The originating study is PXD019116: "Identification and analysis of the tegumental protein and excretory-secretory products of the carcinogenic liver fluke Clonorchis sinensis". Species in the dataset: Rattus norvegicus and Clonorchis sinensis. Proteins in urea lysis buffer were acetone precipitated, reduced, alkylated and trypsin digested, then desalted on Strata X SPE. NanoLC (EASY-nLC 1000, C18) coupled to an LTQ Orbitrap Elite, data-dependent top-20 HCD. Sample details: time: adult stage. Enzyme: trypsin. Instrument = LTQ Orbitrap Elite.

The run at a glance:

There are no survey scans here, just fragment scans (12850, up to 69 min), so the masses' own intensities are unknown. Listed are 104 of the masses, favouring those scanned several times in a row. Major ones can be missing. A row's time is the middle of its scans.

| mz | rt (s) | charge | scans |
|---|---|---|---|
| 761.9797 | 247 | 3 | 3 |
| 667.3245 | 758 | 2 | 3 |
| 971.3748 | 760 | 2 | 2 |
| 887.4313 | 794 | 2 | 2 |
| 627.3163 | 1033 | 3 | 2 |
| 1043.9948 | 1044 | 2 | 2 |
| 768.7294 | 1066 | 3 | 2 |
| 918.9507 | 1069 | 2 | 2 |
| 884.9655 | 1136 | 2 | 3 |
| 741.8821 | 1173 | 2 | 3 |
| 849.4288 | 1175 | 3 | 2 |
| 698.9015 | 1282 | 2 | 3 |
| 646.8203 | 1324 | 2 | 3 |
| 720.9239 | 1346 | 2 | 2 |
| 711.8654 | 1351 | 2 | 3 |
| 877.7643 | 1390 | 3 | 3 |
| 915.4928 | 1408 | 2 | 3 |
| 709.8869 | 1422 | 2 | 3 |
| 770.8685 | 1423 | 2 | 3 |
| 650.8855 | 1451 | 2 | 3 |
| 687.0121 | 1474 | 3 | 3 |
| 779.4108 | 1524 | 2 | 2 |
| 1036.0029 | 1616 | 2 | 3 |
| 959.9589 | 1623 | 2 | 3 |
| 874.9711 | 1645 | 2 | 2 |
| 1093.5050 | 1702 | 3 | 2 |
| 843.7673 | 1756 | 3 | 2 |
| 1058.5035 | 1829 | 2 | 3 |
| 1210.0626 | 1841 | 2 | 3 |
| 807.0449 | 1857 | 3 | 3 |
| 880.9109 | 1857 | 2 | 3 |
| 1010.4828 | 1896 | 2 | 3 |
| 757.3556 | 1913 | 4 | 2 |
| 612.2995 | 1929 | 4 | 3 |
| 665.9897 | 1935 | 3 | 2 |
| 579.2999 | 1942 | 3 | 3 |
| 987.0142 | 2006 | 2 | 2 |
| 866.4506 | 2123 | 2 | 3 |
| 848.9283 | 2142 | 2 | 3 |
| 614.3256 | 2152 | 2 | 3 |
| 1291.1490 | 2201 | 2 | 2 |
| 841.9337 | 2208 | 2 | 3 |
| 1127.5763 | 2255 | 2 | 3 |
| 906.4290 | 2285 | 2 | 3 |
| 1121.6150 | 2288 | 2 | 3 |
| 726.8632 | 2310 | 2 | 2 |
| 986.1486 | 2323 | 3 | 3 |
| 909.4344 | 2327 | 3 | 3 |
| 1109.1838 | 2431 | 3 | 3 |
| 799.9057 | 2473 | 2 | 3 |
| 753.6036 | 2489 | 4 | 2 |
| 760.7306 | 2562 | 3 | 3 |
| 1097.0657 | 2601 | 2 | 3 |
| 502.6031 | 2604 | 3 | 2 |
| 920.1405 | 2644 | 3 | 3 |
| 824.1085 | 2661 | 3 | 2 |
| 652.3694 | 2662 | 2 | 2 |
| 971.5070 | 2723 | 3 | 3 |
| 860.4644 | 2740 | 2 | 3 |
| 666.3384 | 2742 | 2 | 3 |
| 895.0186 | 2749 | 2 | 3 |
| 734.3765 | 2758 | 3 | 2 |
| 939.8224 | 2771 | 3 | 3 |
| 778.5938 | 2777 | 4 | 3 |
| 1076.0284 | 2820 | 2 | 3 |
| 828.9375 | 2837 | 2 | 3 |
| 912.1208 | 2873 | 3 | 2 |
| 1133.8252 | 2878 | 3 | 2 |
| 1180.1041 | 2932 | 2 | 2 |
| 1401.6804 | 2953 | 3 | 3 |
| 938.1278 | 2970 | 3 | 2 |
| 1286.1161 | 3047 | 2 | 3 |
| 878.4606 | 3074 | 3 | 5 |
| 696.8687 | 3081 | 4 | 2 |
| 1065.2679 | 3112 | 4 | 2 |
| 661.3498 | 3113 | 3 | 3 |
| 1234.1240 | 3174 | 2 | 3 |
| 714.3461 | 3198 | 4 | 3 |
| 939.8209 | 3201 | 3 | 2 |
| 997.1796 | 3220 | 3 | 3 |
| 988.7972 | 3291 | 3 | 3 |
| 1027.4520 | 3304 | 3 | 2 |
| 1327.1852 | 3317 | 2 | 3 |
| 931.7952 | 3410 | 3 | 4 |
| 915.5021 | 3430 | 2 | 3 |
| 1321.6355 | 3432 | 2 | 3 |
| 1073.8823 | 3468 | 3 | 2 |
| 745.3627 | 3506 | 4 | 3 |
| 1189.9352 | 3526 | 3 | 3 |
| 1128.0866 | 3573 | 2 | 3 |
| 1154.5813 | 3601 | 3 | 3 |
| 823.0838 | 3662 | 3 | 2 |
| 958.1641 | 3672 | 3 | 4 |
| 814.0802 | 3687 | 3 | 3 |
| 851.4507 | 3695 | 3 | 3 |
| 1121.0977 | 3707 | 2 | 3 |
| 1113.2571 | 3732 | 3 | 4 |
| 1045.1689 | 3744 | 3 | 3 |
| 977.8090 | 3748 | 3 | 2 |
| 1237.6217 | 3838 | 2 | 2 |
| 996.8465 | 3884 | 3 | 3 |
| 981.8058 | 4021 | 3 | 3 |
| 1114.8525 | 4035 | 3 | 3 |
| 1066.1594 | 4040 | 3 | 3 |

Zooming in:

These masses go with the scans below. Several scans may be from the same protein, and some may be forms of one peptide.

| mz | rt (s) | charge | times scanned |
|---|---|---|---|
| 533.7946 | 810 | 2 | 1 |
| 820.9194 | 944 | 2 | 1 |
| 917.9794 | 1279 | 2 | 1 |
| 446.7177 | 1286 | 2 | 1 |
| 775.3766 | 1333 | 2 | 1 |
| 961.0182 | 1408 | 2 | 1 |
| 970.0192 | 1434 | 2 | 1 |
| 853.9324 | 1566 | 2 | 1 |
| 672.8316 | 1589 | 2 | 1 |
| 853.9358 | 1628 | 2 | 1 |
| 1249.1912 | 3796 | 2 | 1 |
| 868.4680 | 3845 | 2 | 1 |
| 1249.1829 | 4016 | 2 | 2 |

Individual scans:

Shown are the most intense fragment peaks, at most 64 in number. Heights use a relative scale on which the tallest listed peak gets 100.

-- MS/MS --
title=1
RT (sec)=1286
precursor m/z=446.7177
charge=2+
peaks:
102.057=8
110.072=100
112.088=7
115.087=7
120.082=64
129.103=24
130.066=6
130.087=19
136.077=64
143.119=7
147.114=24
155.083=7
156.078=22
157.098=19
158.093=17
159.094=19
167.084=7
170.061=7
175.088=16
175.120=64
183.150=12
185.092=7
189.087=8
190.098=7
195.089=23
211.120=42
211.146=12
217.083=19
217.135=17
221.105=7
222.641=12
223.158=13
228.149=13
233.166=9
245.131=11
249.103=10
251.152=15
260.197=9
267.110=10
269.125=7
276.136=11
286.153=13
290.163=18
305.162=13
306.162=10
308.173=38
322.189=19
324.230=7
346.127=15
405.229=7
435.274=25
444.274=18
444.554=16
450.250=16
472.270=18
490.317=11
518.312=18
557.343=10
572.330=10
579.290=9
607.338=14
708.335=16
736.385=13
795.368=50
Fragment assignments: 120.08 -> imm(F), 175.12 -> y1, 795.37 -> y6, 157.10 -> a2, 158.09 -> y1-NH3, 708.34 -> y5, 450.25 -> y3, 346.13 -> int. SEE, 286.15 -> y2-NH3, 579.29 -> y4, 102.06 -> imm(E), 167.08 -> b2-H2O, 185.09 -> b2, 112.09 -> imm(R-NH3)
Peptide call: PSEEFQR
Certainty: high
Source protein: glutamate dehydrogenase [NAD(P)(+)] (CLF_110991, G7YLC0)

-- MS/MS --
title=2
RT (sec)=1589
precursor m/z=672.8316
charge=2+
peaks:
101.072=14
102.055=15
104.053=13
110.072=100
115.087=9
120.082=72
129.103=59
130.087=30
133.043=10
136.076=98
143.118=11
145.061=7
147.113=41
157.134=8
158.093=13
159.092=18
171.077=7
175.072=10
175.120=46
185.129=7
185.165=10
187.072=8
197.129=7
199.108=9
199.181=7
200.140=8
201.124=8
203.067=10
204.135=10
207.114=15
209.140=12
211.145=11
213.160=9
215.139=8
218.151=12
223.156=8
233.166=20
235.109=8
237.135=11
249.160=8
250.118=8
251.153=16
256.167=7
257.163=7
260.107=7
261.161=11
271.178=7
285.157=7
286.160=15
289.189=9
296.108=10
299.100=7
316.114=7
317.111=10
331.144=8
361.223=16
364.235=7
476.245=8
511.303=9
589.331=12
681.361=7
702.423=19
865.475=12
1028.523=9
Fragment assignments: 136.08 -> imm(Y), 175.12 -> y1, 702.42 -> y6, 361.22 -> y3, 286.16 -> y5-H2O²⁺, 158.09 -> y1-NH3, 865.48 -> y7, 589.33 -> y5, 175.07 -> a2, 317.11 -> b3, 203.07 -> b2, 1028.52 -> y8, 476.25 -> y4, 299.10 -> b3-H2O, 257.16 -> y2-NH3
Peptide call: DSNYYLLDSVR
Certainty: high
Source protein: glutamate dehydrogenase [NAD(P)(+)] (CLF_110991, G7YLC0)

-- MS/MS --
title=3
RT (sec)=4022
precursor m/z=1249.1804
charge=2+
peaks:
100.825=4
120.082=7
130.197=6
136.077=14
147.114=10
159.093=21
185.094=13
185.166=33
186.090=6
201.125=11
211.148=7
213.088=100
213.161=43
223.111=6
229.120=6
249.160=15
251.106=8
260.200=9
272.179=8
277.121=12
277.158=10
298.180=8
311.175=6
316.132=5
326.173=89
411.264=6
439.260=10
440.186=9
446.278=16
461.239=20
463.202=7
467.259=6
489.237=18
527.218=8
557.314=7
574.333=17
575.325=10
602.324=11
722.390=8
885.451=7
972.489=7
Fragment assignments: 326.17 -> int. IPD, 213.16 -> b2, 185.17 -> a2, 159.09 -> imm(W), 489.24 -> int. PDLY, 446.28 -> y3, 136.08 -> imm(Y), 602.32 -> int. PDLYL, 147.11 -> y1, 575.33 -> y4, 439.26 -> int. IPDL, 440.19 -> int. YFE, 260.20 -> y2, 527.22 -> int. SYFE, 722.39 -> y5, 120.08 -> imm(F), 463.20 -> int. FEW, 557.31 -> y4-H2O, 885.45 -> y6, 972.49 -> y7, 186.09 -> int. AGG
Peptide call: LVIPDLYLNAGGVTVSYFEWLK
Certainty: fairly high
Source protein: glutamate dehydrogenase [NAD(P)(+)] (CLF_110991, G7YLC0)

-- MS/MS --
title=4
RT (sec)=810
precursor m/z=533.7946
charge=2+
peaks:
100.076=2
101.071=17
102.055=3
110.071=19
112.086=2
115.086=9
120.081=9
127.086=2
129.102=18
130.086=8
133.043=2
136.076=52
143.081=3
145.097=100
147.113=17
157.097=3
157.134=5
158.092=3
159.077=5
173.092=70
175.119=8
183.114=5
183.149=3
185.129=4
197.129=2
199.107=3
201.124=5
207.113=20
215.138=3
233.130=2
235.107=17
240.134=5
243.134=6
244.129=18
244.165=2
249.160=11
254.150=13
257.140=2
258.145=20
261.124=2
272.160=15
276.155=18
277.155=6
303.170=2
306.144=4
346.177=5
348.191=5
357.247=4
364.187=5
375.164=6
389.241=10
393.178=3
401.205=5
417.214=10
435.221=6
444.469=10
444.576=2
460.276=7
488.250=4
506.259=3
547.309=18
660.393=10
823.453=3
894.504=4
Fragment assignments: 145.10 -> a2, 173.09 -> b2, 136.08 -> imm(Y), 258.15 -> y2-H2O, 207.11 -> int. AY-CO, 129.10 -> y1-H2O, 244.13 -> b3, 547.31 -> y5, 276.16 -> y2, 147.11 -> y1, 235.11 -> int. AY, 272.16 -> int. ISA, 254.15 -> int. ISA-H2O, 249.16 -> int. YI-CO, 389.24 -> y3, 660.39 -> y6, 115.09 -> int. AA-CO, 130.09 -> y1-NH3, 460.28 -> y4, 277.16 -> int. YI, 435.22 -> int. AYIS, 243.13 -> int. IE, 157.13 -> int. AI-CO, 364.19 -> int. YIS, 346.18 -> int. YIS-H2O, 201.12 -> int. IS, 183.11 -> int. IS-H2O, 159.08 -> int. SA, 401.21 -> int. SAIE, 348.19 -> int. AYI, 185.13 -> int. AI, 306.14 -> int. AAY, 823.45 -> y7, 215.14 -> int. IE-CO, 143.08 -> int. AA, 102.06 -> imm(E)
Peptide call: TAAYISAIEK
Certainty: high
Source protein: glutamate dehydrogenase [NAD(P)(+)] (CLF_110991, G7YLC0)

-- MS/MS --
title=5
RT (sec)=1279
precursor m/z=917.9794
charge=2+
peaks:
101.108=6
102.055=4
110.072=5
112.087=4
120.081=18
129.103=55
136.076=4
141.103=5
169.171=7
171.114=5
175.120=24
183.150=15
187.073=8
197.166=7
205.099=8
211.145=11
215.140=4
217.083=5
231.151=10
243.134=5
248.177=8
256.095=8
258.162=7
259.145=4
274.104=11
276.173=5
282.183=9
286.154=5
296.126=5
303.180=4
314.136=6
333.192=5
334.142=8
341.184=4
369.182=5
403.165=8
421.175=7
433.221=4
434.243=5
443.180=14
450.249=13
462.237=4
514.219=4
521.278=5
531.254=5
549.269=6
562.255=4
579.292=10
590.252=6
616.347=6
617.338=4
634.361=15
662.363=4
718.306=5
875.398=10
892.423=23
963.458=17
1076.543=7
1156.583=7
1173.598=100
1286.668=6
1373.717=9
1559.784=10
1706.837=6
Against scan 1, this peptide measures about 942.52 Da heavier. Recurring here: that scan's y1, y3 and y4.
Fragment assignments: 1173.60 -> y10, 175.12 -> y1, 892.42 -> y7, 120.08 -> imm(F), 963.46 -> y8, 634.36 -> a6, 183.15 -> int. IP-CO, 443.18 -> int. PSEE, 450.25 -> y3, 211.15 -> int. IP, 274.10 -> int. GES, 579.29 -> y4, 1559.78 -> y14, 875.40 -> y7-NH3, 282.18 -> int. PIA, 1373.72 -> y12, 187.07 -> int. GE, 248.18 -> a2, 256.10 -> int. GES-H2O, 334.14 -> int. FGE, 205.10 -> int. FG, 1156.58 -> y10-NH3, 421.18 -> int. FGES, 258.16 -> b2-H2O, 1076.54 -> y9, 314.14 -> int. PSE, 101.11 -> a1, 549.27 -> b5, 590.25 -> int. PSEEF, 1706.84 -> y15, 1286.67 -> y11, 286.15 -> y2-NH3, 531.25 -> b5-H2O, 521.28 -> a5, 276.17 -> b2, 217.08 -> int. ES, 434.24 -> a4, 333.19 -> b3, 718.31 -> int. PSEEFQ, 296.13 -> int. PSE-H2O, 433.22 -> y3-NH3, 259.15 -> b2-NH3, 462.24 -> b4, 303.18 -> y2, 112.09 -> imm(R-NH3), 662.36 -> b6, 102.06 -> imm(E)
Peptide call: KFGESIPIAPSEEFQR
Certainty: high
Source protein: glutamate dehydrogenase [NAD(P)(+)] (CLF_110991, G7YLC0)

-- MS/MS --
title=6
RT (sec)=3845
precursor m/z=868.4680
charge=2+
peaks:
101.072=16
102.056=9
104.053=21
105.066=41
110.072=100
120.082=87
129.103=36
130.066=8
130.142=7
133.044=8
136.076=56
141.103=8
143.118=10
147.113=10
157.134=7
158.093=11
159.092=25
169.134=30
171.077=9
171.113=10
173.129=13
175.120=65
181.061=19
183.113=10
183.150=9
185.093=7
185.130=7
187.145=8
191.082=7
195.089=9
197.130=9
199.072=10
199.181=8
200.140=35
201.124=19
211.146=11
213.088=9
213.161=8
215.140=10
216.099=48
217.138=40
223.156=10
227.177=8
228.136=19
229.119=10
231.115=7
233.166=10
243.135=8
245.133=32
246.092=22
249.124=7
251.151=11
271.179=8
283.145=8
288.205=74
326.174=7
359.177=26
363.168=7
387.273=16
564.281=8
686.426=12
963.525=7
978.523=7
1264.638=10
Fragment assignments: 288.21 -> y2, 175.12 -> y1, 136.08 -> imm(Y), 217.14 -> a2, 245.13 -> b2, 359.18 -> b3, 104.05 -> imm(M), 686.43 -> y6, 158.09 -> y1-NH3, 102.06 -> imm(E), 271.18 -> y2-NH3, 963.53 -> y8
Peptide call: IMNIAETYNLGLDIR
Certainty: high
Source protein: glutamate dehydrogenase [NAD(P)(+)] (CLF_110991, G7YLC0)

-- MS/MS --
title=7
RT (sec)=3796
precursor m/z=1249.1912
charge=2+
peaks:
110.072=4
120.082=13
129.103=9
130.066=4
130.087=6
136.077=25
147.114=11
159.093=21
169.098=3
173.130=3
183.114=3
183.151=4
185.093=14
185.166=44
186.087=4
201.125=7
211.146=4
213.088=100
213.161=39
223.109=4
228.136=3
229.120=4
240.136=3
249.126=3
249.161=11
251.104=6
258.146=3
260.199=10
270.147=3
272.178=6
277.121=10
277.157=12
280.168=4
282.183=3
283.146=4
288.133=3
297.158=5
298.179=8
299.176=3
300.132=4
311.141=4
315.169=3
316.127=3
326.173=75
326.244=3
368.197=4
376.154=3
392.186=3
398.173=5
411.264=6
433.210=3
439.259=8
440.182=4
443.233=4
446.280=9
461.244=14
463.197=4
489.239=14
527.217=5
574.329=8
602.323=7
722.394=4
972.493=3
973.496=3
Same precursor as scan 3, but 4 min earlier. Shared peaks include that scan's b2, y1, y2, y3, y5 and y7.
Fragment assignments: 326.17 -> int. IPD, 185.17 -> a2, 213.16 -> b2, 136.08 -> imm(Y), 159.09 -> imm(W), 489.24 -> int. PDLY, 120.08 -> imm(F), 147.11 -> y1, 260.20 -> y2, 446.28 -> y3, 129.10 -> y1-H2O, 439.26 -> int. IPDL, 602.32 -> int. PDLYL, 130.09 -> y1-NH3, 398.17 -> int. SYF, 527.22 -> int. SYFE, 186.09 -> int. AGG, 722.39 -> y5, 300.13 -> int. NAGG, 440.18 -> int. YFE, 392.19 -> int. DLY, 299.18 -> int. LNA, 326.24 -> b3, 315.17 -> int. GGVT, 240.14 -> int. GVT-H2O, 973.50 -> y7 13C, 258.15 -> int. GVT, 972.49 -> y7
Peptide call: LVIPDLYLNAGGVTVSYFEWLK
Certainty: fairly high
Source protein: glutamate dehydrogenase [NAD(P)(+)] (CLF_110991, G7YLC0)

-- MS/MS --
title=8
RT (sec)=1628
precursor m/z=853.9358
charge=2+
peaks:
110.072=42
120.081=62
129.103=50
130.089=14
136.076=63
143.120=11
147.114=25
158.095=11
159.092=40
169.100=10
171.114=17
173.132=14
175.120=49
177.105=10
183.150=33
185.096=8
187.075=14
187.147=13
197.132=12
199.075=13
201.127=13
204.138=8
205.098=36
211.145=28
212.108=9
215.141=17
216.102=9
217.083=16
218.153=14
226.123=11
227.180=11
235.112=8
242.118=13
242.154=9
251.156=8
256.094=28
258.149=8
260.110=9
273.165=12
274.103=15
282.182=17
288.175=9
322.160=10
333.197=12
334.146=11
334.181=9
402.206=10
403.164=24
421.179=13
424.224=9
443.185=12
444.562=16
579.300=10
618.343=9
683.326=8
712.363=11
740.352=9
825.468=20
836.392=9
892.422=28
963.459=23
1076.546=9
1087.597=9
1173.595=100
Relative to scan 5, this peptide measures about 128.09 Da lighter. The peaks in common include scan 5's y1, y4, y7, y8, y9 and y10. Shifted by that mass: scan 5's b3 to 205.10 (b2 here), b4 to 334.15 (b3 here), b5 to 421.18 (b4 here).
Fragment assignments: 1173.60 -> y10, 120.08 -> imm(F), 175.12 -> y1, 205.10 -> b2, 256.09 -> int. GES-H2O, 892.42 -> y7, 403.16 -> b4-H2O, 963.46 -> y8, 282.18 -> int. PIA, 274.10 -> int. GES, 421.18 -> b4, 334.15 -> b3, 158.10 -> y1-NH3, 177.11 -> a2, 579.30 -> y4, 1076.55 -> y9
Peptide call: FGESIPIAPSEEFQR
Certainty: high
Source protein: glutamate dehydrogenase [NAD(P)(+)] (CLF_110991, G7YLC0)

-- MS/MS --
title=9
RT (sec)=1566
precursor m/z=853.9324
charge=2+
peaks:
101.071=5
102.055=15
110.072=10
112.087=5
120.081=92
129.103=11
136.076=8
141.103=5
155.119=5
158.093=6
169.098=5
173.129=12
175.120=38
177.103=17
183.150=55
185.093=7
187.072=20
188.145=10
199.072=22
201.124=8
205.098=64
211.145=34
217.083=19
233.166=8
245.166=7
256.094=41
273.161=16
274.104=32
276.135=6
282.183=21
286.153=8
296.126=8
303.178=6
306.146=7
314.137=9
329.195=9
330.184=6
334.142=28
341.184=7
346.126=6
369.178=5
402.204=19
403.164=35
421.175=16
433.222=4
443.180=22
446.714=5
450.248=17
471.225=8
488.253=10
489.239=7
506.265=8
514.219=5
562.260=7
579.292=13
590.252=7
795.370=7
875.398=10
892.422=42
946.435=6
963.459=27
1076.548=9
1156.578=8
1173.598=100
Same precursor as scan 8. Recurring here: that scan's b3, b4, y1, y4, y7, y8, y9 and y10.
Fragment assignments: 1173.60 -> y10, 120.08 -> imm(F), 205.10 -> b2, 183.15 -> int. IP-CO, 892.42 -> y7, 256.09 -> int. GES-H2O, 175.12 -> y1, 403.16 -> b4-H2O, 211.15 -> int. IP, 274.10 -> int. GES, 334.14 -> b3, 963.46 -> y8, 443.18 -> int. PSEE, 199.07 -> int. ES-H2O, 282.18 -> int. PIA, 187.07 -> int. GE, 217.08 -> int. ES, 450.25 -> y3, 177.10 -> a2, 421.18 -> b4, 102.06 -> imm(E), 579.29 -> y4, 173.13 -> int. SI-CO, 875.40 -> y7-NH3, 1076.55 -> y9, 314.14 -> int. PSE, 1156.58 -> y10-NH3, 296.13 -> int. PSE-H2O, 286.15 -> y2-NH3, 201.12 -> int. SI, 185.09 -> int. PS, 590.25 -> int. PSEEF, 306.15 -> a3, 562.26 -> y4-NH3, 795.37 -> y6, 303.18 -> y2, 158.09 -> y1-NH3, 346.13 -> int. SEE, 276.14 -> int. FQ, 946.44 -> y8-NH3, 169.10 -> int. AP, 446.71 -> y7²⁺, 141.10 -> int. AP-CO, 112.09 -> imm(R-NH3), 101.07 -> imm(Q), 433.22 -> y3-NH3
Peptide call: FGESIPIAPSEEFQR
Certainty: high
Source protein: glutamate dehydrogenase [NAD(P)(+)] (CLF_110991, G7YLC0)

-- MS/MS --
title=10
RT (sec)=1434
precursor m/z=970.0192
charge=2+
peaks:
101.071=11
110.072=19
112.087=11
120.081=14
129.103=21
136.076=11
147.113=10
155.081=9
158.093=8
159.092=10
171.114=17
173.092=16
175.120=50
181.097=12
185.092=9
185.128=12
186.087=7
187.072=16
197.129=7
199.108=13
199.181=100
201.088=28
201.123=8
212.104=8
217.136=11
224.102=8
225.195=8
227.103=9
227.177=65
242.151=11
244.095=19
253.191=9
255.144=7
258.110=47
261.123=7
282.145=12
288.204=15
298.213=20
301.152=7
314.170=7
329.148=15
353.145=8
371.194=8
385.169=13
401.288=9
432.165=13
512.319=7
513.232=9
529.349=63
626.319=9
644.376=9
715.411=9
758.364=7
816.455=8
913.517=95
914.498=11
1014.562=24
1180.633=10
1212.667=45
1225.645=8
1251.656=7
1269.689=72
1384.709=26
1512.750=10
Fragment assignments: 199.18 -> a2, 913.52 -> y8, 1269.69 -> y12, 227.18 -> b2, 529.35 -> y4, 175.12 -> y1, 258.11 -> int. AEG, 1212.67 -> y11, 201.09 -> int. AE, 1384.71 -> y13, 1014.56 -> y9, 298.21 -> b3, 244.10 -> int. DQ, 171.11 -> int. PT-CO, 187.07 -> int. EG, 173.09 -> int. TA, 288.20 -> y2, 329.15 -> int. AEGA, 199.11 -> int. PT, 185.13 -> int. IA, 181.10 -> int. PT-H2O, 112.09 -> imm(R-NH3), 242.15 -> int. QI, 101.07 -> imm(Q), 1512.75 -> y15, 513.23 -> int. PTADQ, 715.41 -> y6, 644.38 -> y5, 626.32 -> int. PTADQI, 401.29 -> y3, 155.08 -> int. GP, 816.46 -> y7, 371.19 -> int. IAEG, 158.09 -> y1-NH3, 314.17 -> int. IAE, 1251.66 -> y12-H2O, 512.32 -> y4-NH3
Peptide call: LIAEGAN(+0.98)GPTTPTADQILR
Certainty: high
Source protein: glutamate dehydrogenase [NAD(P)(+)] (CLF_110991, G7YLC0)

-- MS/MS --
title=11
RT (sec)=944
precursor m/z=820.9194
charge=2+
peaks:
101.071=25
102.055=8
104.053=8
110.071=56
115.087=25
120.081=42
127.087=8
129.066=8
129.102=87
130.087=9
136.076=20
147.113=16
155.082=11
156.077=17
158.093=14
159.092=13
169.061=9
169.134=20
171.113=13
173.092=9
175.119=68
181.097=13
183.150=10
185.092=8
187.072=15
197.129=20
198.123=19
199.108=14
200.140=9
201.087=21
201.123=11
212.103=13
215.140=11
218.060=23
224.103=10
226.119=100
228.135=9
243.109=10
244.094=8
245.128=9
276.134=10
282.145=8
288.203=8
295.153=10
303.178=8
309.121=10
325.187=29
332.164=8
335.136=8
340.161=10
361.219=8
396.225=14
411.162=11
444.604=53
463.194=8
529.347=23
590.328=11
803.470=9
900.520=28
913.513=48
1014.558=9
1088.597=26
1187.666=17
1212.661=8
Compared with scan 10, this peptide measures about 298.20 Da lighter. Shared peaks include that scan's y1, y2, y4, y8, y9 and y11.
Fragment assignments: 175.12 -> y1, 913.51 -> y8, 101.07 -> imm(Q), 529.35 -> y4, 187.07 -> b2, 158.09 -> y1-NH3, 411.16 -> b5-H2O, 1014.56 -> y9, 169.06 -> b2-H2O, 1212.66 -> y11, 102.06 -> a1, 288.20 -> y2
Peptide call: EGANGPTTPTADQILR
Certainty: fairly high
Source protein: glutamate dehydrogenase [NAD(P)(+)] (CLF_110991, G7YLC0)

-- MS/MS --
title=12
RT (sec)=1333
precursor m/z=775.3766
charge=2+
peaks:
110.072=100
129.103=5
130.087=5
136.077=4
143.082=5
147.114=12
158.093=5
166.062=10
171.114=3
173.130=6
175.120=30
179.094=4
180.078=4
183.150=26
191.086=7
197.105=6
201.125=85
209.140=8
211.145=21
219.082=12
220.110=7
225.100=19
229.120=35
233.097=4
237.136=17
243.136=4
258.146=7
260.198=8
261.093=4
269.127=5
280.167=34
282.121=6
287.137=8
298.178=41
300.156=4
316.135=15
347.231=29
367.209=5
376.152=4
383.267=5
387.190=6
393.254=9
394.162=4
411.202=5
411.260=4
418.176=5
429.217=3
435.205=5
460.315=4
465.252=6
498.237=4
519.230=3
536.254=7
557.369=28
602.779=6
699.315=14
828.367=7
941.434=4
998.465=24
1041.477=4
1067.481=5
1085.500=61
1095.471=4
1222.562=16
Fragment assignments: 110.07 -> imm(H), 201.13 -> a2, 1085.50 -> y9, 229.12 -> b2, 175.12 -> y1, 998.47 -> y8, 225.10 -> int. HS, 237.14 -> int. VH, 1222.56 -> y10, 699.32 -> y5, 209.14 -> int. VH-CO, 287.14 -> y2-NH3, 258.15 -> int. SGL, 536.25 -> y4, 828.37 -> y6, 197.11 -> int. HS-CO, 387.19 -> int. SGLE, 282.12 -> int. HSG, 602.78 -> y10-H2O²⁺, 465.25 -> b4, 418.18 -> y3-NH3, 1067.48 -> y9-H2O, 158.09 -> y1-NH3, 435.21 -> y3, 243.14 -> int. LE, 136.08 -> imm(Y), 233.10 -> int. TM, 394.16 -> int. EYT, 261.09 -> int. ME, 376.15 -> int. EYT-H2O, 300.16 -> int. GLE, 941.43 -> y7, 171.11 -> int. GL, 519.23 -> y4-NH3
Peptide call: DIVHSGLEYTMER
Certainty: high
Source protein: glutamate dehydrogenase [NAD(P)(+)] (CLF_110991, G7YLC0)

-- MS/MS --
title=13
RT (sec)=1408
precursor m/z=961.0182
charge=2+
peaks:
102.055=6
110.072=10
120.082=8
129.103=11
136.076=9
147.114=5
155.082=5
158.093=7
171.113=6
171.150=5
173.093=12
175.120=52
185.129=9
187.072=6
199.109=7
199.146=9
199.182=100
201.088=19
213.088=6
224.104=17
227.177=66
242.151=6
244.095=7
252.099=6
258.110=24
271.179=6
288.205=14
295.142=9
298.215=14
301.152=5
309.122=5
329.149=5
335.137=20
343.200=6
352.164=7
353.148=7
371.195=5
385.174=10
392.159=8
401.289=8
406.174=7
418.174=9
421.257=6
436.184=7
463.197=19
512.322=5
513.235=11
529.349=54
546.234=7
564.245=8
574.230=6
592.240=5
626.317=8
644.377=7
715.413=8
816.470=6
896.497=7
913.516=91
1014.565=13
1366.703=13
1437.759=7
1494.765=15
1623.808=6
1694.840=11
Against scan 10, the neutral mass is about 18.00 Da lighter. Shared peaks include that scan's y2, y3, y4, y5, y6, y7, y8 and y9. Moved by the same mass: scan 10's y13 to 1366.70, y15 to 1494.77.
Fragment assignments: 199.18 -> a2, 913.52 -> y8, 227.18 -> b2, 529.35 -> y4, 175.12 -> y1, 258.11 -> int. AEG, 201.09 -> int. AE, 1494.77 -> y15, 288.21 -> y2, 298.22 -> b3, 1014.57 -> y9, 1366.70 -> y13, 173.09 -> int. TA, 513.24 -> int. PTADQ, 1694.84 -> y17, 385.17 -> int. PTAD, 185.13 -> int. IA, 715.41 -> y6, 401.29 -> y3, 626.32 -> int. PTADQI, 353.15 -> int. N(-17.03)GPT, 896.50 -> y8-NH3, 644.38 -> y5, 244.10 -> int. DQ, 199.11 -> int. PT, 158.09 -> y1-NH3, 816.47 -> y7, 271.18 -> y2-NH3, 171.11 -> int. PT-CO, 242.15 -> int. QI, 187.07 -> int. EG, 102.06 -> imm(E), 252.10 -> int. N(-17.03)GP, 1623.81 -> y16, 155.08 -> int. GP, 371.20 -> int. IAEG, 512.32 -> y4-NH3, 329.15 -> int. AEGA
Peptide call: LIAEGAN(-17.03)GPTTPTADQILR
Certainty: medium
Source protein: glutamate dehydrogenase [NAD(P)(+)] (CLF_110991, G7YLC0), if the peptide is right

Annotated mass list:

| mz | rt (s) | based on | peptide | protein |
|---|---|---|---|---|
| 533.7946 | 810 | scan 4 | TAAYISAIEK | glutamate dehydrogenase [NAD(P)(+)] (G7YLC0) |
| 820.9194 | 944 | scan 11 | EGANGPTTPTADQILR | glutamate dehydrogenase [NAD(P)(+)] (G7YLC0) |
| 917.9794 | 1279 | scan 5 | KFGESIPIAPSEEFQR | glutamate dehydrogenase [NAD(P)(+)] (G7YLC0) |
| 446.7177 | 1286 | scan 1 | PSEEFQR | glutamate dehydrogenase [NAD(P)(+)] (G7YLC0) |
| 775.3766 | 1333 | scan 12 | DIVHSGLEYTMER | glutamate dehydrogenase [NAD(P)(+)] (G7YLC0) |
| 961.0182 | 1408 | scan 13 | LIAEGAN(-17.03)GPTTPTADQILR (uncertain) | glutamate dehydrogenase [NAD(P)(+)] (G7YLC0), if the peptide is right |
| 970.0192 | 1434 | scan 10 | LIAEGAN(+0.98)GPTTPTADQILR | glutamate dehydrogenase [NAD(P)(+)] (G7YLC0) |
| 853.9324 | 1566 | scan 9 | FGESIPIAPSEEFQR | glutamate dehydrogenase [NAD(P)(+)] (G7YLC0) |
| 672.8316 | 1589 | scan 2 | DSNYYLLDSVR | glutamate dehydrogenase [NAD(P)(+)] (G7YLC0) |
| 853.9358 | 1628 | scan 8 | FGESIPIAPSEEFQR | glutamate dehydrogenase [NAD(P)(+)] (G7YLC0) |
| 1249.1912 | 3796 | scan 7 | LVIPDLYLNAGGVTVSYFEWLK | glutamate dehydrogenase [NAD(P)(+)] (G7YLC0) |
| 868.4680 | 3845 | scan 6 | IMNIAETYNLGLDIR | glutamate dehydrogenase [NAD(P)(+)] (G7YLC0) |
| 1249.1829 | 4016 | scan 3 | LVIPDLYLNAGGVTVSYFEWLK | glutamate dehydrogenase [NAD(P)(+)] (G7YLC0) |

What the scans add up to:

- Scans 1, 2, 3, 4, 5, 6, 7, 8, 9, 10, 11 and 12: 10 peptides of glutamate dehydrogenase [NAD(P)(+)] (CLF_110991, G7YLC0). These scans cover residues 396-414, 419-440, 457-467, 473-488, 497-509 and 514-538 of its 551 residues. Scan 13 may belong here too.